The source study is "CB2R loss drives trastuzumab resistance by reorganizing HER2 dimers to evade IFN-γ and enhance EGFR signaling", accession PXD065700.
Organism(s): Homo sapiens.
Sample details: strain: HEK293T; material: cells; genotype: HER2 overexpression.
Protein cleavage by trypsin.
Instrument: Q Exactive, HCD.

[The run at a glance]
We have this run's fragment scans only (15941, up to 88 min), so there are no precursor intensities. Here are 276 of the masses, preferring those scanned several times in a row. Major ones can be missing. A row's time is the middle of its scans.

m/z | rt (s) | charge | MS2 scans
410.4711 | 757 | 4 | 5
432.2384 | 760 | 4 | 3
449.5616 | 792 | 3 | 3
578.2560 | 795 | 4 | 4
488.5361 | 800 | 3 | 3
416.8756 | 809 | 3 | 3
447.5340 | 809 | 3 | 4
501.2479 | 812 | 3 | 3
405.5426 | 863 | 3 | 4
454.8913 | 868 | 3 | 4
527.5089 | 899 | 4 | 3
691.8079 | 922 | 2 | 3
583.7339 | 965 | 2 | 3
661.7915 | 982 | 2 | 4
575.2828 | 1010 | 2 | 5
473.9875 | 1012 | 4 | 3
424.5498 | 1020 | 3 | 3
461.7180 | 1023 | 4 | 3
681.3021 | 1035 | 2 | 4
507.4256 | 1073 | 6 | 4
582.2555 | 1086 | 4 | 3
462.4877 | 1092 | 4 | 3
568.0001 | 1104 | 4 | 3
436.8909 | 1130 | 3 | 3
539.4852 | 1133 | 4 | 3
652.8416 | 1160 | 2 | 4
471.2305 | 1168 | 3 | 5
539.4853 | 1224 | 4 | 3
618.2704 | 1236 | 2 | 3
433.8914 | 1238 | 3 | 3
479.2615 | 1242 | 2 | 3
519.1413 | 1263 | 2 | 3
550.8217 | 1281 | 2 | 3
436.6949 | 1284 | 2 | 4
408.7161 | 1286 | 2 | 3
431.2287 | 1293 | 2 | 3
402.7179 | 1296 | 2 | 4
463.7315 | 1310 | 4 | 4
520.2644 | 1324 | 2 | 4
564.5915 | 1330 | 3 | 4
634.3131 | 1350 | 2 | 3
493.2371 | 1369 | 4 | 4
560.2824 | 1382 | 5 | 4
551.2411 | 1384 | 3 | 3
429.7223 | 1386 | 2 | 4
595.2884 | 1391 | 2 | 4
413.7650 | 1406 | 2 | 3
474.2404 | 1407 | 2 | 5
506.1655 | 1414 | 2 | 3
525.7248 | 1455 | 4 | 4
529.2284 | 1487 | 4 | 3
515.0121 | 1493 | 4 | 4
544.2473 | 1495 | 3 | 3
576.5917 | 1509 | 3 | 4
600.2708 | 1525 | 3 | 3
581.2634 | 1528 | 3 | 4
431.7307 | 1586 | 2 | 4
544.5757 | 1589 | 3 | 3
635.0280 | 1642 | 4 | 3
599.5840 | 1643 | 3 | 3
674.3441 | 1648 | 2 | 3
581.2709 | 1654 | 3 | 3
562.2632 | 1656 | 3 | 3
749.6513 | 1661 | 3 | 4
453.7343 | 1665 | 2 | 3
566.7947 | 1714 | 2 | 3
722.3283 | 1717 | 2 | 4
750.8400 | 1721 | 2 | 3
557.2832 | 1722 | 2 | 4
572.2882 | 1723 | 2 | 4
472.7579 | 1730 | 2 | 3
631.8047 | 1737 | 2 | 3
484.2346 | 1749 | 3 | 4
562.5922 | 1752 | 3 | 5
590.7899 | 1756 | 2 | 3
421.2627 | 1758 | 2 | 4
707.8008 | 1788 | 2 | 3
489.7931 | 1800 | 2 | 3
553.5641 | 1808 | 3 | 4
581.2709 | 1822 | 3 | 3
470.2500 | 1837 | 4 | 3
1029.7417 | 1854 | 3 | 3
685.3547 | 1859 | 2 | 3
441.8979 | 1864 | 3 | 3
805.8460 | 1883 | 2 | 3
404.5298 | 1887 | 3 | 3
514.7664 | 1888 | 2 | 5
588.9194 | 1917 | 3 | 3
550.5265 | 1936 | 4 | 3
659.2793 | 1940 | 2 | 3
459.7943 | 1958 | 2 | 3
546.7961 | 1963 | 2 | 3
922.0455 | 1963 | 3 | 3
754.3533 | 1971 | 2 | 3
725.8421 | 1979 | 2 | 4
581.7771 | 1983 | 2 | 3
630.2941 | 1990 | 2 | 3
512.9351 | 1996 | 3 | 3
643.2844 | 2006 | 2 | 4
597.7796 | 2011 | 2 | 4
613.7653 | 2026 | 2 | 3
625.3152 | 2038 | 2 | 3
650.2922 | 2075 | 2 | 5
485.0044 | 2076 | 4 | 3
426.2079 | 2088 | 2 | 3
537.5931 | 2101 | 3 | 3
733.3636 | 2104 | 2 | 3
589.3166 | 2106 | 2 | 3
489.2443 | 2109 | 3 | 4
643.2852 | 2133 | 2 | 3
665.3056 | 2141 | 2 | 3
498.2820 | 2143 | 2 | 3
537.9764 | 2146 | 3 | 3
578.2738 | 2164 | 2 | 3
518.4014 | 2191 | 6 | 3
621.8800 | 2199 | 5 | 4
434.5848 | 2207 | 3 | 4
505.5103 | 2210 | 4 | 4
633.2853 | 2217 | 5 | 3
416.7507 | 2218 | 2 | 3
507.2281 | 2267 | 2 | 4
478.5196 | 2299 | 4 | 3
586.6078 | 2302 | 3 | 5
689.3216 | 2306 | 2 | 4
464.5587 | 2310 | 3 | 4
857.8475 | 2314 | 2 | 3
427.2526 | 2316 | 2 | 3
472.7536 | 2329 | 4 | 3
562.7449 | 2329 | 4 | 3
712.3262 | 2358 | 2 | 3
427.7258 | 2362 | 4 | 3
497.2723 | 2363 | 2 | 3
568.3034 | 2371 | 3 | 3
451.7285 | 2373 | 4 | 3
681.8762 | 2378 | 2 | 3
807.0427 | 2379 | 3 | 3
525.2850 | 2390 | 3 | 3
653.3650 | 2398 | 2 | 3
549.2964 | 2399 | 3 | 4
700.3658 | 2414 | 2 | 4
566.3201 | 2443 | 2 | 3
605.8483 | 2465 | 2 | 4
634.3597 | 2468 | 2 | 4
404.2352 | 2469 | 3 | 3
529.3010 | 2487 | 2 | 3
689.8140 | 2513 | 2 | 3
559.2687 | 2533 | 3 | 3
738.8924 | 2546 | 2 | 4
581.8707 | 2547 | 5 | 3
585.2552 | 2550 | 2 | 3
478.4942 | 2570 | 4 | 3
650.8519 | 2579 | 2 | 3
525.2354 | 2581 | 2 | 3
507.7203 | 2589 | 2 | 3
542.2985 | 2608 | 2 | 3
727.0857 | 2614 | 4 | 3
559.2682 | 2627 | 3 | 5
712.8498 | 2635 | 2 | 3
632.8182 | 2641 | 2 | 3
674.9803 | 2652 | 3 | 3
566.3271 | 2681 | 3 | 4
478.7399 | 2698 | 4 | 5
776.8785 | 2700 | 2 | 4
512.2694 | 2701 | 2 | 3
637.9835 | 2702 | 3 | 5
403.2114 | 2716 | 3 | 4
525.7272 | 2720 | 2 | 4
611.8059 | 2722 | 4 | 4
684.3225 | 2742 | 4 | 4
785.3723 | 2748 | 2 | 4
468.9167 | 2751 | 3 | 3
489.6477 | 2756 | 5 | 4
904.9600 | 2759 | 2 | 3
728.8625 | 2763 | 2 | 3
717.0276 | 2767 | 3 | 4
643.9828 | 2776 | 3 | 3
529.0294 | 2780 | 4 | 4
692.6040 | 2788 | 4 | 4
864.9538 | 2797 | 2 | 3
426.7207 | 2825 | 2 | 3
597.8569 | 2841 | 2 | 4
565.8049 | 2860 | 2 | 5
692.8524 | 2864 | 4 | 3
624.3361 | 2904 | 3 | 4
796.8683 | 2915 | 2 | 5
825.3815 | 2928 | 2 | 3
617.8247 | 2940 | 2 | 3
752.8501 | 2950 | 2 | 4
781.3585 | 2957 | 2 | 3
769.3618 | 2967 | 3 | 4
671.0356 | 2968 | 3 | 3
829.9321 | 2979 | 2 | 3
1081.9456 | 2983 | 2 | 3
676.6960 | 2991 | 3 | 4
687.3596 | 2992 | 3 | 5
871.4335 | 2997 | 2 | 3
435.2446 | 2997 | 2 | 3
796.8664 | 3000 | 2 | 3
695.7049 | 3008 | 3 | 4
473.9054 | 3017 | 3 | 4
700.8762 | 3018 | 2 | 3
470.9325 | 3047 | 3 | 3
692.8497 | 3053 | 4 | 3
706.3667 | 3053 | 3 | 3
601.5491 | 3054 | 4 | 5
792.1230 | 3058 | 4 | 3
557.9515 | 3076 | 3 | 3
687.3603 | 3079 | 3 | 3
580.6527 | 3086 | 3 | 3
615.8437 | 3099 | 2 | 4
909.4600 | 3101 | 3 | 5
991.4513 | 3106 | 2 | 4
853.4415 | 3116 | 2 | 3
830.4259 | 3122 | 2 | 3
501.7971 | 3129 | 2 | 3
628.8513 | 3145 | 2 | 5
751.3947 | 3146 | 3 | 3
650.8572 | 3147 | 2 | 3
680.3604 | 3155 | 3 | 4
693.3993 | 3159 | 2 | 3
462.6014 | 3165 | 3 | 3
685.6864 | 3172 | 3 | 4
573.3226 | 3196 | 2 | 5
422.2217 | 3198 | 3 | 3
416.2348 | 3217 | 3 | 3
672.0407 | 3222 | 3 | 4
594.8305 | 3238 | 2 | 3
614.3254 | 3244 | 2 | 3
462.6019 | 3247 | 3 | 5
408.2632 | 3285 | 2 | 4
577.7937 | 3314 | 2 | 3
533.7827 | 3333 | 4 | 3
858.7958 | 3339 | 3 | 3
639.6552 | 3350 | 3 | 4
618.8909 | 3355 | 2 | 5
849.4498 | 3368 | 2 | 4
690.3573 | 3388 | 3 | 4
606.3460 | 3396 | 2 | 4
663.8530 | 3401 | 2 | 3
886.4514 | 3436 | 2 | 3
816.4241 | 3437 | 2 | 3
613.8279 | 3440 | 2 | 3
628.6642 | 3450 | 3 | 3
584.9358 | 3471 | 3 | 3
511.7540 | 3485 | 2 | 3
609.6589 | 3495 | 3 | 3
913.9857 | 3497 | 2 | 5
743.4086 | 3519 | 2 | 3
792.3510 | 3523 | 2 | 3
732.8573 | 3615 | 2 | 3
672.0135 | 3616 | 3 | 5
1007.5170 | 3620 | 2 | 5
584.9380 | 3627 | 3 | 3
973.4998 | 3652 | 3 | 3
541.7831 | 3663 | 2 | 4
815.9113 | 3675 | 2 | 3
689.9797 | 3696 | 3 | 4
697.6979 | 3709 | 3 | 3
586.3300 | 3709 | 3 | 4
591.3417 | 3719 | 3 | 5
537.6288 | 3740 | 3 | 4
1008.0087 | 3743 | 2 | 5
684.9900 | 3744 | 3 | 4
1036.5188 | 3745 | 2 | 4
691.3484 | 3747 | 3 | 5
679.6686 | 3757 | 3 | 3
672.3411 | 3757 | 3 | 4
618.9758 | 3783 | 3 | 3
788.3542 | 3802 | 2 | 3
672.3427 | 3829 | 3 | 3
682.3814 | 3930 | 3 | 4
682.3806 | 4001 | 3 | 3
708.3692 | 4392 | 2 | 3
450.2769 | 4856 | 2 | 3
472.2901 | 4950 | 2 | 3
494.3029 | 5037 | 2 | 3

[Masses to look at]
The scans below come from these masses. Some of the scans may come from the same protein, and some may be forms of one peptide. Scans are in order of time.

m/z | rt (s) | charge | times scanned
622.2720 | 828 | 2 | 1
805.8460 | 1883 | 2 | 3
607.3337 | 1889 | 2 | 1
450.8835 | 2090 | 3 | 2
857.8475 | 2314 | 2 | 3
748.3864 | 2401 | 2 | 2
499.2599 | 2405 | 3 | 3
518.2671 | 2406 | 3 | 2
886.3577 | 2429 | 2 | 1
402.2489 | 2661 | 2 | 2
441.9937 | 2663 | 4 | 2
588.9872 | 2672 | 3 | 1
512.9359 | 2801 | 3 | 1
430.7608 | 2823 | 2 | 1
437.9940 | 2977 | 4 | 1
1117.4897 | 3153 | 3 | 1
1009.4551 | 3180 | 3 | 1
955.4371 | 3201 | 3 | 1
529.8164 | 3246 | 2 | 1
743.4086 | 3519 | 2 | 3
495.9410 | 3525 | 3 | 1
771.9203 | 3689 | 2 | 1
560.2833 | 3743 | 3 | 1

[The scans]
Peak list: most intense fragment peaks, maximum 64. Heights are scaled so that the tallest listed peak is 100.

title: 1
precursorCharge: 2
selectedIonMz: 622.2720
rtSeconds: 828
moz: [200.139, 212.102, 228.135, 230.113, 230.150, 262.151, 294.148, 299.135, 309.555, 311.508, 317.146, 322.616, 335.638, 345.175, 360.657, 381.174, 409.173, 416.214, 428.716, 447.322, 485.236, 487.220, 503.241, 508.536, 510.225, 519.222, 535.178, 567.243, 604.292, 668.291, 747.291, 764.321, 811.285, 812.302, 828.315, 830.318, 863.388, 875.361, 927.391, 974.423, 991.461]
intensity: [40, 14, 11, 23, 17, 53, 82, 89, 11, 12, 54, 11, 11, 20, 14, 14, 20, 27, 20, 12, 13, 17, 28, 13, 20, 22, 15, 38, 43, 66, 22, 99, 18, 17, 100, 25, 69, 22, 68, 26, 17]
Ions assigned: 294.148 = y2 +M[+15.9949]K, 409.173 = y3 +D, 510.225 = y4 +T, 567.243 = y5 +G, 668.291 = y6 +T, 828.315 = y7 +C[+57.0215], 927.391 = y8 +V, 317.146 = b3 +STQ, 416.214 = b4 +V, 230.150 = y2-CH4SO, 345.175 = y3-CH4SO, 604.292 = y6-CH4SO, 764.321 = y7-CH4SO, 863.388 = y8-CH4SO, 519.222 = y9-H2O²⁺, 299.135 = b3-H2O, 200.139 = int(QV-CO), 212.102 = int(TQ-H2O), 228.135 = int(QV), 230.113 = int(TQ)
Best match: STQVC[+57.0215]TGTDM[+15.9949]K (confident)
Source protein: Receptor tyrosine-protein kinase erbB-2 (ERBB2, P04626)

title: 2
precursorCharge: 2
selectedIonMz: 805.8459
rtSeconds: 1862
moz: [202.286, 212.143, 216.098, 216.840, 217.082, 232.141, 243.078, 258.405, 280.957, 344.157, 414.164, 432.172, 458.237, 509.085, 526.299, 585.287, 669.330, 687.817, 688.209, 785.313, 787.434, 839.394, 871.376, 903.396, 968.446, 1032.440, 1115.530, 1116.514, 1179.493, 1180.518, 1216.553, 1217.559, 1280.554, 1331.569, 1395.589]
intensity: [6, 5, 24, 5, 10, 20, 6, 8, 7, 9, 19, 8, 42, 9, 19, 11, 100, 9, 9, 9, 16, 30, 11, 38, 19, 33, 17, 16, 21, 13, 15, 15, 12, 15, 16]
Ions assigned: 232.141 = y2 +GR, 458.237 = y4 +PE, 669.330 = y6 +PN, 903.396 = y8 +SM[+15.9949], 1032.440 = y9 +E, 1179.493 = y10 +F, 1280.554 = y11 +T, 1395.589 = y12 +D, 216.098 = b2 +NT, 432.172 = b4 +DT, 344.157 = y3-NH3, 839.394 = y8-CH4SO, 968.446 = y9-CH4SO, 1216.553 = y11-CH4SO, 414.164 = b4-H2O, 217.082 = int(TD), 1217.559 = y11-CH4SO M+1
Best match: NTDTFESM[+15.9949]PNPEGR (confident)
Source protein: Receptor tyrosine-protein kinase erbB-2 (ERBB2, P04626)

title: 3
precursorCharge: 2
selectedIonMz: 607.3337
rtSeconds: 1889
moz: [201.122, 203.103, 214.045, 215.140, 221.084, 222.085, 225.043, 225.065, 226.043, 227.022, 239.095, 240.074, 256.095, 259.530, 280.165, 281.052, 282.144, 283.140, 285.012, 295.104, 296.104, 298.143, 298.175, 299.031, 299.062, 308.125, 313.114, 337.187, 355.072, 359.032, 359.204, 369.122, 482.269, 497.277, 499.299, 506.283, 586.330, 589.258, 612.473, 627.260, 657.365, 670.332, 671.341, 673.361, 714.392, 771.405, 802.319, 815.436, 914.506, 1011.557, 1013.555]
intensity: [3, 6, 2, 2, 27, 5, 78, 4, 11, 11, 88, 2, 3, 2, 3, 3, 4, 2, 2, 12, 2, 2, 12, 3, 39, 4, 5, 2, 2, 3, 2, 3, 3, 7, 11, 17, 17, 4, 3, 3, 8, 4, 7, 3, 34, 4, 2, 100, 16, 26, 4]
Ions assigned: 499.299 = y5, 586.330 = y6 +S, 657.365 = y7 +A, 714.392 = y8 +G, 815.436 = y9 +T, 914.506 = y10 +V, 1011.557 = y11 +P, 506.283 = y11²⁺, 203.103 = b2 +TT, 497.277 = y11-H2O²⁺, 282.144 = b3-H2O, 280.165 = int(TPV-H2O), 298.175 = int(TPV)
Best match: TTPVTGASPGGLR (confident)
Source protein: Receptor tyrosine-protein kinase erbB-2 (ERBB2, P04626)

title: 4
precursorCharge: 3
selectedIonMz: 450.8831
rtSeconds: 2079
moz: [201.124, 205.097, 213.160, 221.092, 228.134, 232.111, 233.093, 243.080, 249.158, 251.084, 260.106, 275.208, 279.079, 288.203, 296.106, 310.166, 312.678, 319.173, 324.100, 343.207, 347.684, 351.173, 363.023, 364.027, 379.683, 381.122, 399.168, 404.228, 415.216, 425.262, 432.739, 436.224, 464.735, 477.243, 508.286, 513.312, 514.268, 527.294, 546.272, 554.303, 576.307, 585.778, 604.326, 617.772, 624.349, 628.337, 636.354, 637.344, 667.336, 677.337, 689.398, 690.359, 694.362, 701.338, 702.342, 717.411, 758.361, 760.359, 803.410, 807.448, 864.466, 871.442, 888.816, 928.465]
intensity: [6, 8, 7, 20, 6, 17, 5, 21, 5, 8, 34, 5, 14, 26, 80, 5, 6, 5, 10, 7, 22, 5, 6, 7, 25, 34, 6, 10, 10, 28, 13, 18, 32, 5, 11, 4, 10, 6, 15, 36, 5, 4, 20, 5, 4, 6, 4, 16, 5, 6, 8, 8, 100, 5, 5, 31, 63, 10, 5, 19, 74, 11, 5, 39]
Ions assigned: 288.203 = y2 +LR, 425.262 = y3 +H, 554.303 = y4 +E, 701.338 = y5 +M[+15.9949], 351.173 = y5²⁺, 758.361 = y6 +G, 379.683 = y6²⁺, 871.442 = y7 +L, 436.224 = y7²⁺, 928.465 = y8 +G, 464.735 = y8²⁺, 546.272 = y9²⁺ +Y, 260.106 = b2 +VC[+57.0215], 637.344 = y5-CH4SO, 319.173 = y5-CH4SO²⁺, 694.362 = y6-CH4SO, 347.684 = y6-CH4SO²⁺, 807.448 = y7-CH4SO, 404.228 = y7-CH4SO²⁺, 864.466 = y8-CH4SO, 432.739 = y8-CH4SO²⁺, 514.268 = y9-CH4SO²⁺, 617.772 = y10-NH3²⁺, 232.111 = a2, 228.134 = int(GLG), 381.122 = int(C[+57.0215]YG)
Best match: VC[+57.0215]YGLGM[+15.9949]EHLR (confident)
Source protein: Receptor tyrosine-protein kinase erbB-2 (ERBB2, P04626)

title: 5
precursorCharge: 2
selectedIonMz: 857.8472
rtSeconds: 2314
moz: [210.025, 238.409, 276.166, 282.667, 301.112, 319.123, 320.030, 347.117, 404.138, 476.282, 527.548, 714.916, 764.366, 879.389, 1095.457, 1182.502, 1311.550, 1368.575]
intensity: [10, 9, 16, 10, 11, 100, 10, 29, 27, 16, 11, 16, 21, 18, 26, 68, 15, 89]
Ions assigned: 276.166 = y2 +TR, 476.282 = y4 +SL, 764.366 = y6 +C[+57.0215]Q, 879.389 = y7 +D, 1095.457 = y9 +SE, 1182.502 = y10 +S, 1311.550 = y11 +E, 1368.575 = y12 +G, 347.117 = b2 +C[+57.0215]W, 404.138 = b3 +G, 319.123 = a2
Best match: C[+57.0215]WGESSEDC[+57.0215]QSLTR (confident)
Source protein: Receptor tyrosine-protein kinase erbB-2 (ERBB2, P04626)

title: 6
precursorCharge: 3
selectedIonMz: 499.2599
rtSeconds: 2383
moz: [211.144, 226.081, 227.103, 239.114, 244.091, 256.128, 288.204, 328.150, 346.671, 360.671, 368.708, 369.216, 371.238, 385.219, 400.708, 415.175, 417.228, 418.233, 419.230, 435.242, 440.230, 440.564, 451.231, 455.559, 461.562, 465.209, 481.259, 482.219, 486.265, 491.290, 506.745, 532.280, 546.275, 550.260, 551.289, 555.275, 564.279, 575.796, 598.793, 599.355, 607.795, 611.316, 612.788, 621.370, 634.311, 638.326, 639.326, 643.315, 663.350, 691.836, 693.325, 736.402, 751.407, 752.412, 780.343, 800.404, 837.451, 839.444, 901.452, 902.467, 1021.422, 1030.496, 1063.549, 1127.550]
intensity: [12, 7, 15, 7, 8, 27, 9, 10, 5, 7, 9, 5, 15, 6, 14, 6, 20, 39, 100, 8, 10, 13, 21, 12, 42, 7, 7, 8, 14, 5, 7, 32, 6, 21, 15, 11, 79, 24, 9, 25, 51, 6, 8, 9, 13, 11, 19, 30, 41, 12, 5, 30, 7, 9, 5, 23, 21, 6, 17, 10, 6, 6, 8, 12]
Ions assigned: 288.204 = y2 +LR, 435.242 = y3 +M[+15.9949], 550.260 = y4 +D, 663.350 = y5 +L, 800.404 = y6 +H, 400.708 = y6²⁺, 901.452 = y7 +T, 451.231 = y7²⁺, 1030.496 = y8 +E, 1127.550 = y9 +P, 564.279 = y9²⁺, 607.795 = y10²⁺ +S, 643.315 = y11²⁺ +A, 691.836 = y12²⁺ +P, 461.562 = y12³⁺, 211.144 = b2 +LP, 369.216 = b4 +AS, 371.238 = y3-CH4SO, 417.228 = y3-H2O, 486.265 = y4-CH4SO, 368.708 = y6-CH4SO²⁺, 419.230 = y7-CH4SO²⁺, 506.745 = y8-H2O²⁺, 1063.549 = y9-CH4SO, 532.280 = y9-CH4SO²⁺, 555.275 = y9-H2O²⁺, 575.796 = y10-CH4SO²⁺, 598.793 = y10-H2O²⁺, 611.316 = y11-CH4SO²⁺, 634.311 = y11-H2O²⁺, 256.128 = int(PAS), 328.150 = int(PET), 465.209 = int(PETH), 693.325 = int(PETHLD)
Best match: LPASPETHLDM[+15.9949]LR (confident)
Source protein: Receptor tyrosine-protein kinase erbB-2 (ERBB2, P04626)

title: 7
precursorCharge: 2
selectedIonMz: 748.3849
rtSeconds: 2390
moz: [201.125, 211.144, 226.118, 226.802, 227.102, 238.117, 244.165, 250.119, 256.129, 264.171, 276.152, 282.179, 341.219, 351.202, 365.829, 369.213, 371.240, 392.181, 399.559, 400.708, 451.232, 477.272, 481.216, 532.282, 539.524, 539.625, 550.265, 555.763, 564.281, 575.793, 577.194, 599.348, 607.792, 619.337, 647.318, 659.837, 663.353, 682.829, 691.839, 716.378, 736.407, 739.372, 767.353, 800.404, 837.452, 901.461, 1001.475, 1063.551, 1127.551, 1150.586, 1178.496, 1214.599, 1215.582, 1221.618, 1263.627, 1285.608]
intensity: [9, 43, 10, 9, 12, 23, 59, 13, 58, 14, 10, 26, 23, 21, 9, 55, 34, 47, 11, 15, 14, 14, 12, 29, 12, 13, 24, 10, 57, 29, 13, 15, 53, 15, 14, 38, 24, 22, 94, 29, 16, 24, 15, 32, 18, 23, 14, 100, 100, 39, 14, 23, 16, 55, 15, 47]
Same neutral mass as scan 6, in a different charge state and at about the same time. Recurring here: that scan's y6, y6²⁺, y7, y7²⁺, y9, y9²⁺, y10²⁺ and y12²⁺.
Ions assigned: 550.265 = y4, 663.353 = y5 +L, 800.404 = y6 +H, 400.708 = y6²⁺, 901.461 = y7 +T, 451.232 = y7²⁺, 1127.551 = y9 +PE, 564.281 = y9²⁺, 1214.599 = y10 +S, 607.792 = y10²⁺, 1285.608 = y11 +A, 691.839 = y12²⁺ +P, 211.144 = b2 +LP, 282.179 = b3 +A, 369.213 = b4 +S, 371.240 = y3-CH4SO, 599.348 = y5-CH4SO, 736.407 = y6-CH4SO, 837.452 = y7-CH4SO, 1063.551 = y9-CH4SO, 532.282 = y9-CH4SO²⁺, 555.763 = y9-NH3²⁺, 1150.586 = y10-CH4SO, 575.793 = y10-CH4SO²⁺, 1221.618 = y11-CH4SO, 659.837 = y12-CH4SO²⁺, 682.829 = y12-H2O²⁺, 264.171 = b3-H2O, 351.202 = b4-H2O, 341.219 = a4, 716.378 = precursor-CH4SO²⁺, 739.372 = precursor-H2O²⁺, 227.102 = int(PE), 238.117 = int(PAS-H2O), 256.129 = int(PAS)
Best match: LPASPETHLDM[+15.9949]LR (confident)
Source protein: Receptor tyrosine-protein kinase erbB-2 (ERBB2, P04626)

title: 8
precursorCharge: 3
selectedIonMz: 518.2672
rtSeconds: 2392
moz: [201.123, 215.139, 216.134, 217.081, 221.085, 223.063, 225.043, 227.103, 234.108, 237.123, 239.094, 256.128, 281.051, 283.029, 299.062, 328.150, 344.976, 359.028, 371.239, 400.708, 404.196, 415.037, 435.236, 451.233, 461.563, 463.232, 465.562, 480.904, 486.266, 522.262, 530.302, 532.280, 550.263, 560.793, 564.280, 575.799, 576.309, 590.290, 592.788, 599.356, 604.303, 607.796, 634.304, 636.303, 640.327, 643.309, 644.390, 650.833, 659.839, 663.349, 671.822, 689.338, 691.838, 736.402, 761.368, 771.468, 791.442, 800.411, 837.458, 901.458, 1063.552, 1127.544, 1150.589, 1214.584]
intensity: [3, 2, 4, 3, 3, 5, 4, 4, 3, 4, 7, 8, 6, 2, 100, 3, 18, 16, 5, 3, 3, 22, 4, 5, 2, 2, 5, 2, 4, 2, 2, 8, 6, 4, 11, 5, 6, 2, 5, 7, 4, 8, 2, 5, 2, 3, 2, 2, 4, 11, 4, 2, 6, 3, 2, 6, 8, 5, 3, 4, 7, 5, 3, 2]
Ions assigned: none made
Best match: no confident match

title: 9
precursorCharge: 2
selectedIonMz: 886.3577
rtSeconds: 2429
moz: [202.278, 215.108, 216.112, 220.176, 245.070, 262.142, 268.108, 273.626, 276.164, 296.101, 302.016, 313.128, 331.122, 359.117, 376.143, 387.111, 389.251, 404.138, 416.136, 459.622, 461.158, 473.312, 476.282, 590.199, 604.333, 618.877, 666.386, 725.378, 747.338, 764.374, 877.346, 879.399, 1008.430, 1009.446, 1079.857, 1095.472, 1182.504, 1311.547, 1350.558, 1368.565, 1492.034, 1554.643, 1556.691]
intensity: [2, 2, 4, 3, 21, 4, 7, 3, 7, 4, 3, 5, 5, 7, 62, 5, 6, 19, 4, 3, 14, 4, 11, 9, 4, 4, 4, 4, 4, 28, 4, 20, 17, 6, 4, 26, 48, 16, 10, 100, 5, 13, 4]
Compared with scan 5, this peptide measures about 57.02 Da heavier. Recurring here: scan 5's y2, y4, y6, y7, y9, y10, y11 and y12. Shifted by that mass: that scan's b2 to 404.138, b3 to 461.158.
Ions assigned: 276.164 = y2 +TR, 389.251 = y3 +L, 476.282 = y4 +S, 604.333 = y5 +Q, 764.374 = y6 +C[+57.0215], 879.399 = y7 +D, 1008.430 = y8 +E, 1095.472 = y9 +S, 1182.504 = y10 +S, 1311.547 = y11 +E, 1368.565 = y12 +G, 1554.643 = y13 +W, 404.138 = b2 +[+57.0215]-C[+57.0215]W, 461.158 = b3 +G, 590.199 = b4 +E, 747.338 = y6-NH3, 1350.558 = y12-H2O, 376.143 = a2, 877.346 = precursor-H2O²⁺
Best match: [+57.0215]-C[+57.0215]WGESSEDC[+57.0215]QSLTR (fairly confident)
Source protein: Receptor tyrosine-protein kinase erbB-2 (ERBB2, P04626)

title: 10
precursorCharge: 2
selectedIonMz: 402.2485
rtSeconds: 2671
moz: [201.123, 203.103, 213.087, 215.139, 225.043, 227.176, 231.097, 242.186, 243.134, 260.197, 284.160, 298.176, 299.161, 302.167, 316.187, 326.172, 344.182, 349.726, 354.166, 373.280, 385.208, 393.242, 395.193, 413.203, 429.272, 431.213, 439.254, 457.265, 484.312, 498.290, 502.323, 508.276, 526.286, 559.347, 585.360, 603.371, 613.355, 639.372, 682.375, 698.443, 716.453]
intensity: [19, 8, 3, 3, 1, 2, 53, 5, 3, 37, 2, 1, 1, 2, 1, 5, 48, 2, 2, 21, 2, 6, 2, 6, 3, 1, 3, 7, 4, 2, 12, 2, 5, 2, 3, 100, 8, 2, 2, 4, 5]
Ions assigned: 260.197 = y2 +LK, 373.280 = y3 +I, 502.323 = y4 +E, 603.371 = y5 +T, 716.453 = y6 +L, 201.123 = b2 +SL, 431.213 = b4 +TE, 242.186 = y2-H2O, 484.312 = y4-H2O, 585.360 = y5-H2O, 698.443 = y6-H2O, 349.726 = y6-H2O²⁺, 284.160 = b3-H2O, 413.203 = b4-H2O, 526.286 = b5-H2O, 639.372 = b6-H2O, 393.242 = precursor-H2O²⁺, 203.103 = int(TE-CO), 213.087 = int(TE-H2O), 215.139 = int(LT), 227.176 = int(IL), 231.097 = int(TE), 243.134 = int(EI), 326.172 = int(LTE-H2O), 344.182 = int(LTE), 457.265 = int(LTEI)
Best match: SLTEILK (confident)
Source protein: Receptor tyrosine-protein kinase erbB-2 (ERBB2, P04626) (or a close relative)

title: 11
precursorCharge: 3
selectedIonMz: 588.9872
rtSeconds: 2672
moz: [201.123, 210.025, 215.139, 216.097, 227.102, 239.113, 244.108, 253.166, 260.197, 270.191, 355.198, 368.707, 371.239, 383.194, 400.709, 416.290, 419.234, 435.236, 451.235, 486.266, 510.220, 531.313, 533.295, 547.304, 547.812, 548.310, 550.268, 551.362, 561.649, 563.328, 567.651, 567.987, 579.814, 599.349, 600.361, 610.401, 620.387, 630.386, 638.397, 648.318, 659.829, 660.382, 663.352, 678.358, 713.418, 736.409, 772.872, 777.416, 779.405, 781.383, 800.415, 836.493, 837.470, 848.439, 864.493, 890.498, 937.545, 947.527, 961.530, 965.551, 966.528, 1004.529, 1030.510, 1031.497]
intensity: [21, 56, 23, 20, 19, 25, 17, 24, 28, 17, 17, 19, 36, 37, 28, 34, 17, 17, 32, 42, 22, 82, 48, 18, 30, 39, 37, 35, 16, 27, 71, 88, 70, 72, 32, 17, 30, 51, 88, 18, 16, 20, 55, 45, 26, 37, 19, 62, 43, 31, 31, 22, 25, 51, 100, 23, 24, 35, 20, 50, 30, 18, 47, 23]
Compared with scan 6, the neutral mass is about 269.18 Da heavier. The peaks in common include that scan's y3, y4, y5, y6, y6²⁺, y7²⁺ and y8. Moved by the same mass: that scan's b4 to 638.397 (b6 here).
Ions assigned: 435.236 = y3 +M[+15.9949]LR, 550.268 = y4 +D, 663.352 = y5 +L, 800.415 = y6 +H, 400.709 = y6²⁺, 451.235 = y7²⁺ +T, 1030.510 = y8 +E, 270.191 = b2 +LR, 551.362 = b5 +LPA, 638.397 = b6 +S, 864.493 = b8 +PE, 965.551 = b9 +T, 371.239 = y3-CH4SO, 486.266 = y4-CH4SO, 736.409 = y6-CH4SO, 419.234 = y7-CH4SO²⁺, 253.166 = b2-NH3, 620.387 = b6-H2O, 947.527 = b9-H2O, 599.349 = b11-H2O²⁺, 937.545 = a9, 567.651 = precursor-CH4SO³⁺, 567.987 = precursor-CH4SO³⁺ M+1
Best match: LRLPASPETHLDM[+15.9949]LR (confident)
Source protein: Receptor tyrosine-protein kinase erbB-2 (ERBB2, P04626)

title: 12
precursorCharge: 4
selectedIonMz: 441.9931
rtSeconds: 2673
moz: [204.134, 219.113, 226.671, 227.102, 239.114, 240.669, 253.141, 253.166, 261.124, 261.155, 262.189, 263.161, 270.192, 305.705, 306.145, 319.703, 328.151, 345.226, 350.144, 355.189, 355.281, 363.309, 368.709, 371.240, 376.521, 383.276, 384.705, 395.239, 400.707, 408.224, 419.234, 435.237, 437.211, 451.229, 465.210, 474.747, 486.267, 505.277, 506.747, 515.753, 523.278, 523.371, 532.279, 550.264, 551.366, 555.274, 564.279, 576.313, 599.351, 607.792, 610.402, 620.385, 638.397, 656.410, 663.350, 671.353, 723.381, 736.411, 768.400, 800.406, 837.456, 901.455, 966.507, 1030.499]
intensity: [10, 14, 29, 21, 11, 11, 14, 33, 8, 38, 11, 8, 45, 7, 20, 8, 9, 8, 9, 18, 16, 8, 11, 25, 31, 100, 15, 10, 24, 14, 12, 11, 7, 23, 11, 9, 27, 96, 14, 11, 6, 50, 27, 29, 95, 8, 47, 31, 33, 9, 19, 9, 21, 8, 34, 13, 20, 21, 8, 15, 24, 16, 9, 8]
Same neutral mass as scan 11, in a different charge state and at about the same time. Shared peaks include that scan's b6, y3, y4, y5, y6, y6²⁺, y7²⁺ and y8.
Ions assigned: 435.237 = y3 +M[+15.9949]LR, 550.264 = y4 +D, 663.350 = y5 +L, 800.406 = y6 +H, 400.707 = y6²⁺, 901.455 = y7 +T, 451.229 = y7²⁺, 1030.499 = y8 +E, 515.753 = y8²⁺, 564.279 = y9²⁺ +P, 376.521 = y9³⁺, 607.792 = y10²⁺ +S, 270.192 = b2 +LR, 383.276 = b3 +L, 240.669 = b4²⁺ +P, 551.366 = b5 +A, 638.397 = b6 +S, 319.703 = b6²⁺, 371.240 = y3-CH4SO, 486.267 = y4-CH4SO, 599.351 = y5-CH4SO, 736.411 = y6-CH4SO, 368.709 = y6-CH4SO²⁺, 837.456 = y7-CH4SO, 419.234 = y7-CH4SO²⁺, 506.747 = y8-H2O²⁺, 532.279 = y9-CH4SO²⁺, 555.274 = y9-H2O²⁺, 253.166 = b2-NH3, 620.385 = b6-H2O, 355.281 = a3, 523.371 = a5, 610.402 = a6, 227.102 = int(PE), 239.114 = int(TH), 261.124 = int(M[+15.9949]L), 328.151 = int(PET), 465.210 = int(PETH)
Best match: LRLPASPETHLDM[+15.9949]LR (confident)
Source protein: Receptor tyrosine-protein kinase erbB-2 (ERBB2, P04626)

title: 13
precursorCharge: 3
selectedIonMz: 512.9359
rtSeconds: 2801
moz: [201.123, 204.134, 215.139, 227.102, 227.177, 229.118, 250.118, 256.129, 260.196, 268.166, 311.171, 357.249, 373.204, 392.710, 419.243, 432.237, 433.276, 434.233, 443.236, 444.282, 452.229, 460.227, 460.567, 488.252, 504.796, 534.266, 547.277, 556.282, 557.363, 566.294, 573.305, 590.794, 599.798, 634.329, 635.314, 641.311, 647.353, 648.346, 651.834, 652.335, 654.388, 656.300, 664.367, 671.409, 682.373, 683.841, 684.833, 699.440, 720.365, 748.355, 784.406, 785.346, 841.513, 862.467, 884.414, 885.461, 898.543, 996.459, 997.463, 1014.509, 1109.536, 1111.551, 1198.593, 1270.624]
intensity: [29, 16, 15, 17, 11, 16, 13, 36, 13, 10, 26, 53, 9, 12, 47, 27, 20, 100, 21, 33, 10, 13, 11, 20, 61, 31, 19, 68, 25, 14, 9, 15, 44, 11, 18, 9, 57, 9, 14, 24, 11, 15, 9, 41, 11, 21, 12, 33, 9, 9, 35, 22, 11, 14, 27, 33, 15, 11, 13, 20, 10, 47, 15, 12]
Ions assigned: 419.243 = y3 +MLR, 534.266 = y4 +D, 647.353 = y5 +L, 784.406 = y6 +H, 392.710 = y6²⁺, 885.461 = y7 +T, 443.236 = y7²⁺, 1014.509 = y8 +E, 1111.551 = y9 +P, 556.282 = y9²⁺, 1198.593 = y10 +S, 599.798 = y10²⁺, 635.314 = y11²⁺ +A, 683.841 = y12²⁺ +P, 268.166 = b2 +[+57.0215]-LP, 652.335 = b6, 434.233 = y7-H2O²⁺, 997.463 = y8-NH3, 547.277 = y9-H2O²⁺, 590.794 = y10-H2O²⁺, 634.329 = b6-H2O, 201.123 = int(LD-CO), 227.102 = int(PE), 229.118 = int(LD), 256.129 = int(PAS)
Best match: [+57.0215]-LPASPETHLDMLR (leaning)
Source protein: Receptor tyrosine-protein kinase erbB-2 (ERBB2, P04626), if the peptide is right

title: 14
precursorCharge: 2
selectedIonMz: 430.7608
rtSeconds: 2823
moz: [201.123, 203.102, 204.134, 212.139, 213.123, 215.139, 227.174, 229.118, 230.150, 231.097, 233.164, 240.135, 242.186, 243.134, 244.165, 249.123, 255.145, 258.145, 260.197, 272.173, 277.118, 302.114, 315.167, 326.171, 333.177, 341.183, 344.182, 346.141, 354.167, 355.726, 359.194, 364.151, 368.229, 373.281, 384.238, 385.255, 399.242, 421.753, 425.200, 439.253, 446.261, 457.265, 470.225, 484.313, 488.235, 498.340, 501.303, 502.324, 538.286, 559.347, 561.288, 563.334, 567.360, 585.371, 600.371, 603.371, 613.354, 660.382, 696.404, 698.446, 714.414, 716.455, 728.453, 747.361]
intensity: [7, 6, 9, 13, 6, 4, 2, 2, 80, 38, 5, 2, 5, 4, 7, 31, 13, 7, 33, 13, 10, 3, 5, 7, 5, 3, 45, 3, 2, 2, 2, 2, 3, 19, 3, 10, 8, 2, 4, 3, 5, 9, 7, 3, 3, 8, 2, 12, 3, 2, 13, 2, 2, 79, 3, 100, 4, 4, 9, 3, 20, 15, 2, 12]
Relative to scan 10, the neutral mass is about 57.02 Da heavier. Recurring here: that scan's y2, y3, y4, y5 and y6. Moved by the same mass: that scan's b2 to 258.145, b4 to 488.235.
Ions assigned: 260.197 = y2 +LK, 373.281 = y3 +I, 502.324 = y4 +E, 603.371 = y5 +T, 716.455 = y6 +L, 258.145 = b2 +[+57.0215]-SL, 359.194 = b3 +T, 488.235 = b4 +E, 242.186 = y2-H2O, 484.313 = y4-H2O, 698.446 = y6-H2O, 240.135 = b2-H2O, 341.183 = b3-H2O, 470.225 = b4-H2O, 230.150 = a2, 421.753 = precursor-H2O²⁺, 203.102 = int(TE-CO), 215.139 = int(LT), 227.174 = int(IL), 231.097 = int(TE), 243.134 = int(EI), 326.171 = int(LTE-H2O), 344.182 = int(LTE), 457.265 = int(LTEI)
Best match: [+57.0215]-SLTEILK (fairly confident)
Source protein: Receptor tyrosine-protein kinase erbB-2 (ERBB2, P04626) (or a close relative)

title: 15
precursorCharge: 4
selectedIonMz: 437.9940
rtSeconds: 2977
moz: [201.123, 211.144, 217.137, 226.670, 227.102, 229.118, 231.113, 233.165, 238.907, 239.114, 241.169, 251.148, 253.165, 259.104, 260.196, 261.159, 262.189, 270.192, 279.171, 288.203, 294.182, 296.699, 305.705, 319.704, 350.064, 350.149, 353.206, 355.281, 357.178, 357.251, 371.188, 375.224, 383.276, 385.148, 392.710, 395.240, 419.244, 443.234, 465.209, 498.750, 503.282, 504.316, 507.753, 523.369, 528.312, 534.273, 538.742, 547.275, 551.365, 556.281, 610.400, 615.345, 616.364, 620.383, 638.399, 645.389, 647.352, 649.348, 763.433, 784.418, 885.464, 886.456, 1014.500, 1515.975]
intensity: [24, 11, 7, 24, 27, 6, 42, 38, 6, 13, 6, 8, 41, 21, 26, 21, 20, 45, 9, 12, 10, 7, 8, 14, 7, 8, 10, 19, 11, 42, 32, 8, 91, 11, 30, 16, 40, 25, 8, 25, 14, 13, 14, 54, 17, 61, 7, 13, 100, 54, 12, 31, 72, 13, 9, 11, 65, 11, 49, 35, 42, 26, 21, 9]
Relative to scan 11, this peptide measures about 15.99 Da lighter. Recurring here: scan 11's b2, b5 and b6. Moved by the same mass, divided by the ion's charge: scan 11's y3 to 419.244, y4 to 534.273, y5 to 647.352, y6 to 784.418, y6²⁺ to 392.710.
Ions assigned: 288.203 = y2 +LR, 419.244 = y3 +M, 534.273 = y4 +D, 647.352 = y5 +L, 784.418 = y6 +H, 392.710 = y6²⁺, 885.464 = y7 +T, 443.234 = y7²⁺, 1014.500 = y8 +E, 507.753 = y8²⁺, 556.281 = y9²⁺ +P, 371.188 = y9³⁺, 270.192 = b2 +LR, 383.276 = b3 +L, 551.365 = b5 +PA, 638.399 = b6 +S, 319.704 = b6²⁺, 498.750 = y8-H2O²⁺, 547.275 = y9-H2O²⁺, 253.165 = b2-NH3, 620.383 = b6-H2O, 355.281 = a3, 523.369 = a5, 610.400 = a6, 201.123 = int(LD-CO), 211.144 = int(LP), 227.102 = int(PE), 229.118 = int(LD), 239.114 = int(TH), 251.148 = int(HL), 465.209 = int(PETH)
Best match: LRLPASPETHLDMLR (confident)
Source protein: Receptor tyrosine-protein kinase erbB-2 (ERBB2, P04626)

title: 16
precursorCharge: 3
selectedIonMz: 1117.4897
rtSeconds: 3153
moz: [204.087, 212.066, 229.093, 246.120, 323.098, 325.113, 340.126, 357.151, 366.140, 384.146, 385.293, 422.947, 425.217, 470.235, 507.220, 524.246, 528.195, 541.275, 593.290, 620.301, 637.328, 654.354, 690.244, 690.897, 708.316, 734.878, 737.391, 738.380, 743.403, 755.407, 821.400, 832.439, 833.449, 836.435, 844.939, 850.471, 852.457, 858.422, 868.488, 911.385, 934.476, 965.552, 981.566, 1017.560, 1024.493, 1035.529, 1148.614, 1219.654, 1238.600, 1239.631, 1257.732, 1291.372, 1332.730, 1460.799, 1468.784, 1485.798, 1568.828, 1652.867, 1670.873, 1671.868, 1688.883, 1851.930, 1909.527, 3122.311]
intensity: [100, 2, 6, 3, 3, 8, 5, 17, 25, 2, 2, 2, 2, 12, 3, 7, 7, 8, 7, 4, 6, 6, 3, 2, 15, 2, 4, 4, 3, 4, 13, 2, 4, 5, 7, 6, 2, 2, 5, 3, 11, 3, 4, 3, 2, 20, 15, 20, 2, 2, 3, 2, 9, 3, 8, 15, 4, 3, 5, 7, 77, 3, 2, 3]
Ions assigned: 832.439 = y7, 1257.732 = y11, 229.093 = b2 +NN, 357.151 = b3 +Q, 470.235 = b4 +L, 541.275 = b5 +A, 654.354 = b6 +L, 755.407 = b7 +T, 868.488 = b8 +L, 981.566 = b9 +I, 212.066 = b2-NH3, 340.126 = b3-NH3, 524.246 = b5-NH3, 637.328 = b6-NH3, 737.391 = b7-H2O, 738.380 = b7-NH3, 850.471 = b8-H2O, 204.087 = oxonium HexNAc, 366.140 = oxonium HexHexNAc, 528.195 = oxonium Hex2HexNAc, 743.403 = Y0²⁺, 844.939 = Y1²⁺, 1485.798 = Y0, 1688.883 = Y1
Best match: NNQLALTLIDTN[+1864.6342]R (fairly confident)
Source protein: Receptor tyrosine-protein kinase erbB-2 (ERBB2, P04626)

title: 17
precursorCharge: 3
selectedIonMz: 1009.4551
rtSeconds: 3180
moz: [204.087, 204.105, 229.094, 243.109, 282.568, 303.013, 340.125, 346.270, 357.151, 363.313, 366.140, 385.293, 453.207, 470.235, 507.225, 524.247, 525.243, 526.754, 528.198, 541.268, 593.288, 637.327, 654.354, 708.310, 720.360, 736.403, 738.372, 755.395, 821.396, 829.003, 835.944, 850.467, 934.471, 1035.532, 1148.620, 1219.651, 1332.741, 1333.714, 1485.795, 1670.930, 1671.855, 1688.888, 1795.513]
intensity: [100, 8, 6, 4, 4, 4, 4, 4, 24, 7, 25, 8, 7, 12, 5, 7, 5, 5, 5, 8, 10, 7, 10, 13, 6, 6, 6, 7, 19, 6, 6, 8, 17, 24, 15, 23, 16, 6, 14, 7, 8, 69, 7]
Ions assigned: 229.094 = b2 +NN, 357.151 = b3 +Q, 470.235 = b4 +L, 541.268 = b5 +A, 654.354 = b6 +L, 755.395 = b7 +T, 340.125 = b3-NH3, 453.207 = b4-NH3, 524.247 = b5-NH3, 637.327 = b6-NH3, 738.372 = b7-NH3, 850.467 = b8-H2O, 204.087 = oxonium HexNAc, 366.140 = oxonium HexHexNAc, 528.198 = oxonium Hex2HexNAc, 1485.795 = Y0, 1688.888 = Y1, 243.109 = int(NQ)
Best match: NNQLALTLIDTN[+1540.5285]R (fairly confident)
Source protein: Receptor tyrosine-protein kinase erbB-2 (ERBB2, P04626)

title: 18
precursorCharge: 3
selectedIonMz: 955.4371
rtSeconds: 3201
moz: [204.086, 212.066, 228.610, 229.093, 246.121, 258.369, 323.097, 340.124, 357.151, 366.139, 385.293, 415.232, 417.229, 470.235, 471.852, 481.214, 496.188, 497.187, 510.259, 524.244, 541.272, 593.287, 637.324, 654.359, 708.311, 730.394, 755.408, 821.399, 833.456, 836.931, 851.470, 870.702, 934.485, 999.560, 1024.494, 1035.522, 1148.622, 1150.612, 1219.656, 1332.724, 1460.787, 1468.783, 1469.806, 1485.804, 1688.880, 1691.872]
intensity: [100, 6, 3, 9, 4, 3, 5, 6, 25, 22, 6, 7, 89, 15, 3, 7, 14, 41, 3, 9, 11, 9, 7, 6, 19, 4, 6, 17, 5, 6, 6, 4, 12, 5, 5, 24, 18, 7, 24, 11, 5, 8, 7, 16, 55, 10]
Ions assigned: 229.093 = b2 +NN, 357.151 = b3 +Q, 470.235 = b4 +L, 541.272 = b5 +A, 654.359 = b6 +L, 755.408 = b7 +T, 212.066 = b2-NH3, 340.124 = b3-NH3, 524.244 = b5-NH3, 637.324 = b6-NH3, 204.086 = oxonium HexNAc, 366.139 = oxonium HexHexNAc, 1485.804 = Y0, 1688.880 = Y1
Best match: NNQLALTLIDTN[+1378.4757]R (fairly confident)
Source protein: Receptor tyrosine-protein kinase erbB-2 (ERBB2, P04626)

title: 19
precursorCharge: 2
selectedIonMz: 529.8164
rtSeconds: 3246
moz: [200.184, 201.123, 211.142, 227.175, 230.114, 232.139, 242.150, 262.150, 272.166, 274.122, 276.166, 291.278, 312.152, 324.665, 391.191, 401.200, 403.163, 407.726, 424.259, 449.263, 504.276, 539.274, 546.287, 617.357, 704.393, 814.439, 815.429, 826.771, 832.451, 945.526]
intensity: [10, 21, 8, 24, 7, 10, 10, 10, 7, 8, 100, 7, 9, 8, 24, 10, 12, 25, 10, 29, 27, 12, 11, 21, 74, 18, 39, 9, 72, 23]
Ions assigned: 276.166 = y2 +TR, 391.191 = y3 +D, 504.276 = y4 +L, 617.357 = y5 +L, 704.393 = y6 +S, 832.451 = y7 +Q, 945.526 = y8 +L, 227.175 = b2 +LL, 814.439 = y7-H2O, 815.429 = y7-NH3, 407.726 = y7-H2O²⁺, 424.259 = b4-H2O, 201.123 = int(SL), 242.150 = int(LQ)
Best match: LLQSLLDTR (confident)
Source protein: Protein flightless-1 homolog (FLII, Q13045)

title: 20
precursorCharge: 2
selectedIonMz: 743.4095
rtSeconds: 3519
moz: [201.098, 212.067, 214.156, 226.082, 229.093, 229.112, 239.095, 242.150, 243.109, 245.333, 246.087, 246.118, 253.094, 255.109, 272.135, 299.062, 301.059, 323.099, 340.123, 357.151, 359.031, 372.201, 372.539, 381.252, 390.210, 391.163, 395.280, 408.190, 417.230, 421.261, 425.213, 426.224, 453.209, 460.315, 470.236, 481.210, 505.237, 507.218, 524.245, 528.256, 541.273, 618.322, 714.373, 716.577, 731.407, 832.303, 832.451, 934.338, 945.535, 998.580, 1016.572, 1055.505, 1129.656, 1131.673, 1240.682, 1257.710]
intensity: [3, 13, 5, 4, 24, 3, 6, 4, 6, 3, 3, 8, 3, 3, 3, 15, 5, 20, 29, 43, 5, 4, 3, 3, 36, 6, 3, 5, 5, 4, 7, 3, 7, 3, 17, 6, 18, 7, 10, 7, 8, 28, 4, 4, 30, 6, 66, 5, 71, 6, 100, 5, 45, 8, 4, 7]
Ions assigned: 390.210 = y3 +TNR, 505.237 = y4 +D, 618.322 = y5 +I, 731.407 = y6 +L, 832.451 = y7 +T, 945.535 = y8 +L, 1016.572 = y9 +A, 1129.656 = y10 +L, 1257.710 = y11 +Q, 229.093 = b2 +NN, 357.151 = b3 +Q, 470.236 = b4 +L, 541.273 = b5 +A, 272.135 = y2-NH3, 372.201 = y3-H2O, 714.373 = y6-NH3, 1240.682 = y11-NH3, 212.067 = b2-NH3, 340.123 = b3-NH3, 453.209 = b4-NH3, 524.245 = b5-NH3, 201.098 = a2, 214.156 = int(QL-CO), 242.150 = int(QL), 243.109 = int(NQ)
Best match: NNQLALTLIDTNR (confident)
Source protein: Receptor tyrosine-protein kinase erbB-2 (ERBB2, P04626)

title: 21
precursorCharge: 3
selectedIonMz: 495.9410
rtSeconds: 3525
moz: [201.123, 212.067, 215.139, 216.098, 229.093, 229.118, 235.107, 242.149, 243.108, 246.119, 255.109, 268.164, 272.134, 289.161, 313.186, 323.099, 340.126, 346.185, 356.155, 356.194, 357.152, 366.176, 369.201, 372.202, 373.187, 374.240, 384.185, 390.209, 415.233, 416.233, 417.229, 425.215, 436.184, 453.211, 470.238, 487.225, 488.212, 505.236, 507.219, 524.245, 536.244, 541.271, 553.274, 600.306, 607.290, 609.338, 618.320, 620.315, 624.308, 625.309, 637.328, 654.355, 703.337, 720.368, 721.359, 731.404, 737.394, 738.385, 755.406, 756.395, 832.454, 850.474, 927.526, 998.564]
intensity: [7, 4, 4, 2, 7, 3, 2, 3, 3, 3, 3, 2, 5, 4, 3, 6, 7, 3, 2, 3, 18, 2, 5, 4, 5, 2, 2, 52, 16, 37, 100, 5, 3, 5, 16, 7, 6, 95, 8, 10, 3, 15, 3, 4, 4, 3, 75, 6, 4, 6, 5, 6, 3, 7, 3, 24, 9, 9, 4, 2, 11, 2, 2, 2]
The same neutral mass as scan 20, in a different charge state and at about the same time. Recurring here: that scan's b3, b4, b5, y3, y4, y5, y6 and y7.
Ions assigned: 289.161 = y2 +NR, 390.209 = y3 +T, 505.236 = y4 +D, 618.320 = y5 +I, 731.404 = y6 +L, 832.454 = y7 +T, 229.093 = b2 +NN, 357.152 = b3 +Q, 470.238 = b4 +L, 541.271 = b5 +A, 654.355 = b6 +L, 755.406 = b7 +T, 272.134 = y2-NH3, 372.202 = y3-H2O, 373.187 = y3-NH3, 487.225 = y4-H2O, 488.212 = y4-NH3, 600.306 = y5-H2O, 927.526 = y8-H2O, 998.564 = y9-H2O, 212.067 = b2-NH3, 340.126 = b3-NH3, 453.211 = b4-NH3, 524.245 = b5-NH3, 637.328 = b6-NH3, 737.394 = b7-H2O, 738.385 = b7-NH3, 850.474 = b8-H2O, 201.123 = int(ID-CO), 215.139 = int(LT), 216.098 = int(TN), 229.118 = int(ID), 242.149 = int(QL), 243.108 = int(NQ), 313.186 = int(QLA), 356.194 = int(NQL)
Best match: NNQLALTLIDTNR (confident)
Source protein: Receptor tyrosine-protein kinase erbB-2 (ERBB2, P04626)

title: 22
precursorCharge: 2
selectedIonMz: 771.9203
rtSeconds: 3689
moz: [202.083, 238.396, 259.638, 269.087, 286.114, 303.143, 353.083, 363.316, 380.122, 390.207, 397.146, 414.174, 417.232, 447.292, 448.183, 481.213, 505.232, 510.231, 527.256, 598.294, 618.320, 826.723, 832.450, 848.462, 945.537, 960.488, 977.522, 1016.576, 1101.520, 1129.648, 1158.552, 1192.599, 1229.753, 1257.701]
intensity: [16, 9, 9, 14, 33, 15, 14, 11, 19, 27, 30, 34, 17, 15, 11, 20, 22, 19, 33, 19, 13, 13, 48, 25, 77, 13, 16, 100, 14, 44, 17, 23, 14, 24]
Compared with scan 20, this peptide measures about 57.02 Da heavier. The peaks in common include scan 20's y3, y4, y5, y7, y8, y9, y10 and y11. Moved by the same mass: scan 20's b2 to 286.114, b3 to 414.174, b4 to 527.256, b5 to 598.294.
Ions assigned: 390.207 = y3 +TNR, 505.232 = y4 +D, 618.320 = y5 +I, 832.450 = y7 +TL, 945.537 = y8 +L, 1016.576 = y9 +A, 1129.648 = y10 +L, 1257.701 = y11 +Q, 286.114 = b2 +[+57.0215]-NN, 414.174 = b3 +Q, 527.256 = b4 +L, 598.294 = b5 +A, 269.087 = b2-NH3, 397.146 = b3-NH3, 510.231 = b4-NH3
Best match: [+57.0215]-NNQLALTLIDTNR (tentative)
Source protein: Receptor tyrosine-protein kinase erbB-2 (ERBB2, P04626), if the peptide is right

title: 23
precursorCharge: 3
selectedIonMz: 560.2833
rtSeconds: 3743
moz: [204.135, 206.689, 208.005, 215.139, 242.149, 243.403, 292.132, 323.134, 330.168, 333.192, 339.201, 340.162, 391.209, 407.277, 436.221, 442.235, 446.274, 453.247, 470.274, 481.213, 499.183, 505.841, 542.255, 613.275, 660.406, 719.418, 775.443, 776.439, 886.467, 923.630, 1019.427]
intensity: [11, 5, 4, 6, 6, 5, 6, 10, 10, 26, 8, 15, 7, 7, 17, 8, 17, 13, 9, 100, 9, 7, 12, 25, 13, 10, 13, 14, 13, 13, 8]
Ions assigned: 333.192 = y2 +WK, 446.274 = y3 +L, 660.406 = y5 +TI, 775.443 = y6 +D, 340.162 = b3 +NPQ, 453.247 = b4 +L, 613.275 = b5 +C[+57.0215], 1019.427 = b8 +YQD, 886.467 = y7-NH3, 323.134 = b3-NH3, 436.221 = b4-NH3, 330.168 = int(DTI), 339.201 = int(PQL)
Best match: NPQLC[+57.0215]YQDTILWK (confident)
Source protein: Receptor tyrosine-protein kinase erbB-2 (ERBB2, P04626)

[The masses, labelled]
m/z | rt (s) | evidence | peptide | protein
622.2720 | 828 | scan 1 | STQVC[+57.0215]TGTDM[+15.9949]K | ERBB2
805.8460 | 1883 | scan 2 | NTDTFESM[+15.9949]PNPEGR | ERBB2
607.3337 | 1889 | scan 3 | TTPVTGASPGGLR | ERBB2
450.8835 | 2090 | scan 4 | VC[+57.0215]YGLGM[+15.9949]EHLR | ERBB2
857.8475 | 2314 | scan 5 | C[+57.0215]WGESSEDC[+57.0215]QSLTR | ERBB2
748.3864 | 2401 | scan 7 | LPASPETHLDM[+15.9949]LR | ERBB2
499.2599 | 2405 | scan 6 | LPASPETHLDM[+15.9949]LR | ERBB2
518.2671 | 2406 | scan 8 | unassigned | -
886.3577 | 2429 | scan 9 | [+57.0215]-C[+57.0215]WGESSEDC[+57.0215]QSLTR | ERBB2
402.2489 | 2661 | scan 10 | SLTEILK | ERBB2 (or a close relative)
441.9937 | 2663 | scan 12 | LRLPASPETHLDM[+15.9949]LR | ERBB2
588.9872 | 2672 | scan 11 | LRLPASPETHLDM[+15.9949]LR | ERBB2
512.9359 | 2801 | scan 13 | [+57.0215]-LPASPETHLDMLR (uncertain) | ERBB2, if the peptide is right
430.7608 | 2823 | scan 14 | [+57.0215]-SLTEILK | ERBB2 (or a close relative)
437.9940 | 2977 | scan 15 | LRLPASPETHLDMLR | ERBB2
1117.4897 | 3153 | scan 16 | NNQLALTLIDTN[+1864.6342]R | ERBB2
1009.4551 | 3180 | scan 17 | NNQLALTLIDTN[+1540.5285]R | ERBB2
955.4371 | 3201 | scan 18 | NNQLALTLIDTN[+1378.4757]R | ERBB2
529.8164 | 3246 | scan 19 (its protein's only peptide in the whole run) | LLQSLLDTR | FLII (rests on one peptide)
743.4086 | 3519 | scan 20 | NNQLALTLIDTNR | ERBB2
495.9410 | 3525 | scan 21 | NNQLALTLIDTNR | ERBB2
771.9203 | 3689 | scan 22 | [+57.0215]-NNQLALTLIDTNR (uncertain) | ERBB2, if the peptide is right
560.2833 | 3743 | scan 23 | NPQLC[+57.0215]YQDTILWK | ERBB2

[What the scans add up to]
- Scans 1, 2, 3, 4, 5, 6, 7, 9, 10, 11, 12, 14, 15, 16, 17, 18, 20, 21 and 23: 10 peptides of Receptor tyrosine-protein kinase erbB-2 (ERBB2, P04626). These scans cover residues 22-47, 126-138, 144-150, 158-170, 176-188, 204-217, 275-288 and 341-351 of its 1255 residues. 1 of the peptides could also come from a close relative. Scans 13 and 22 may belong here too.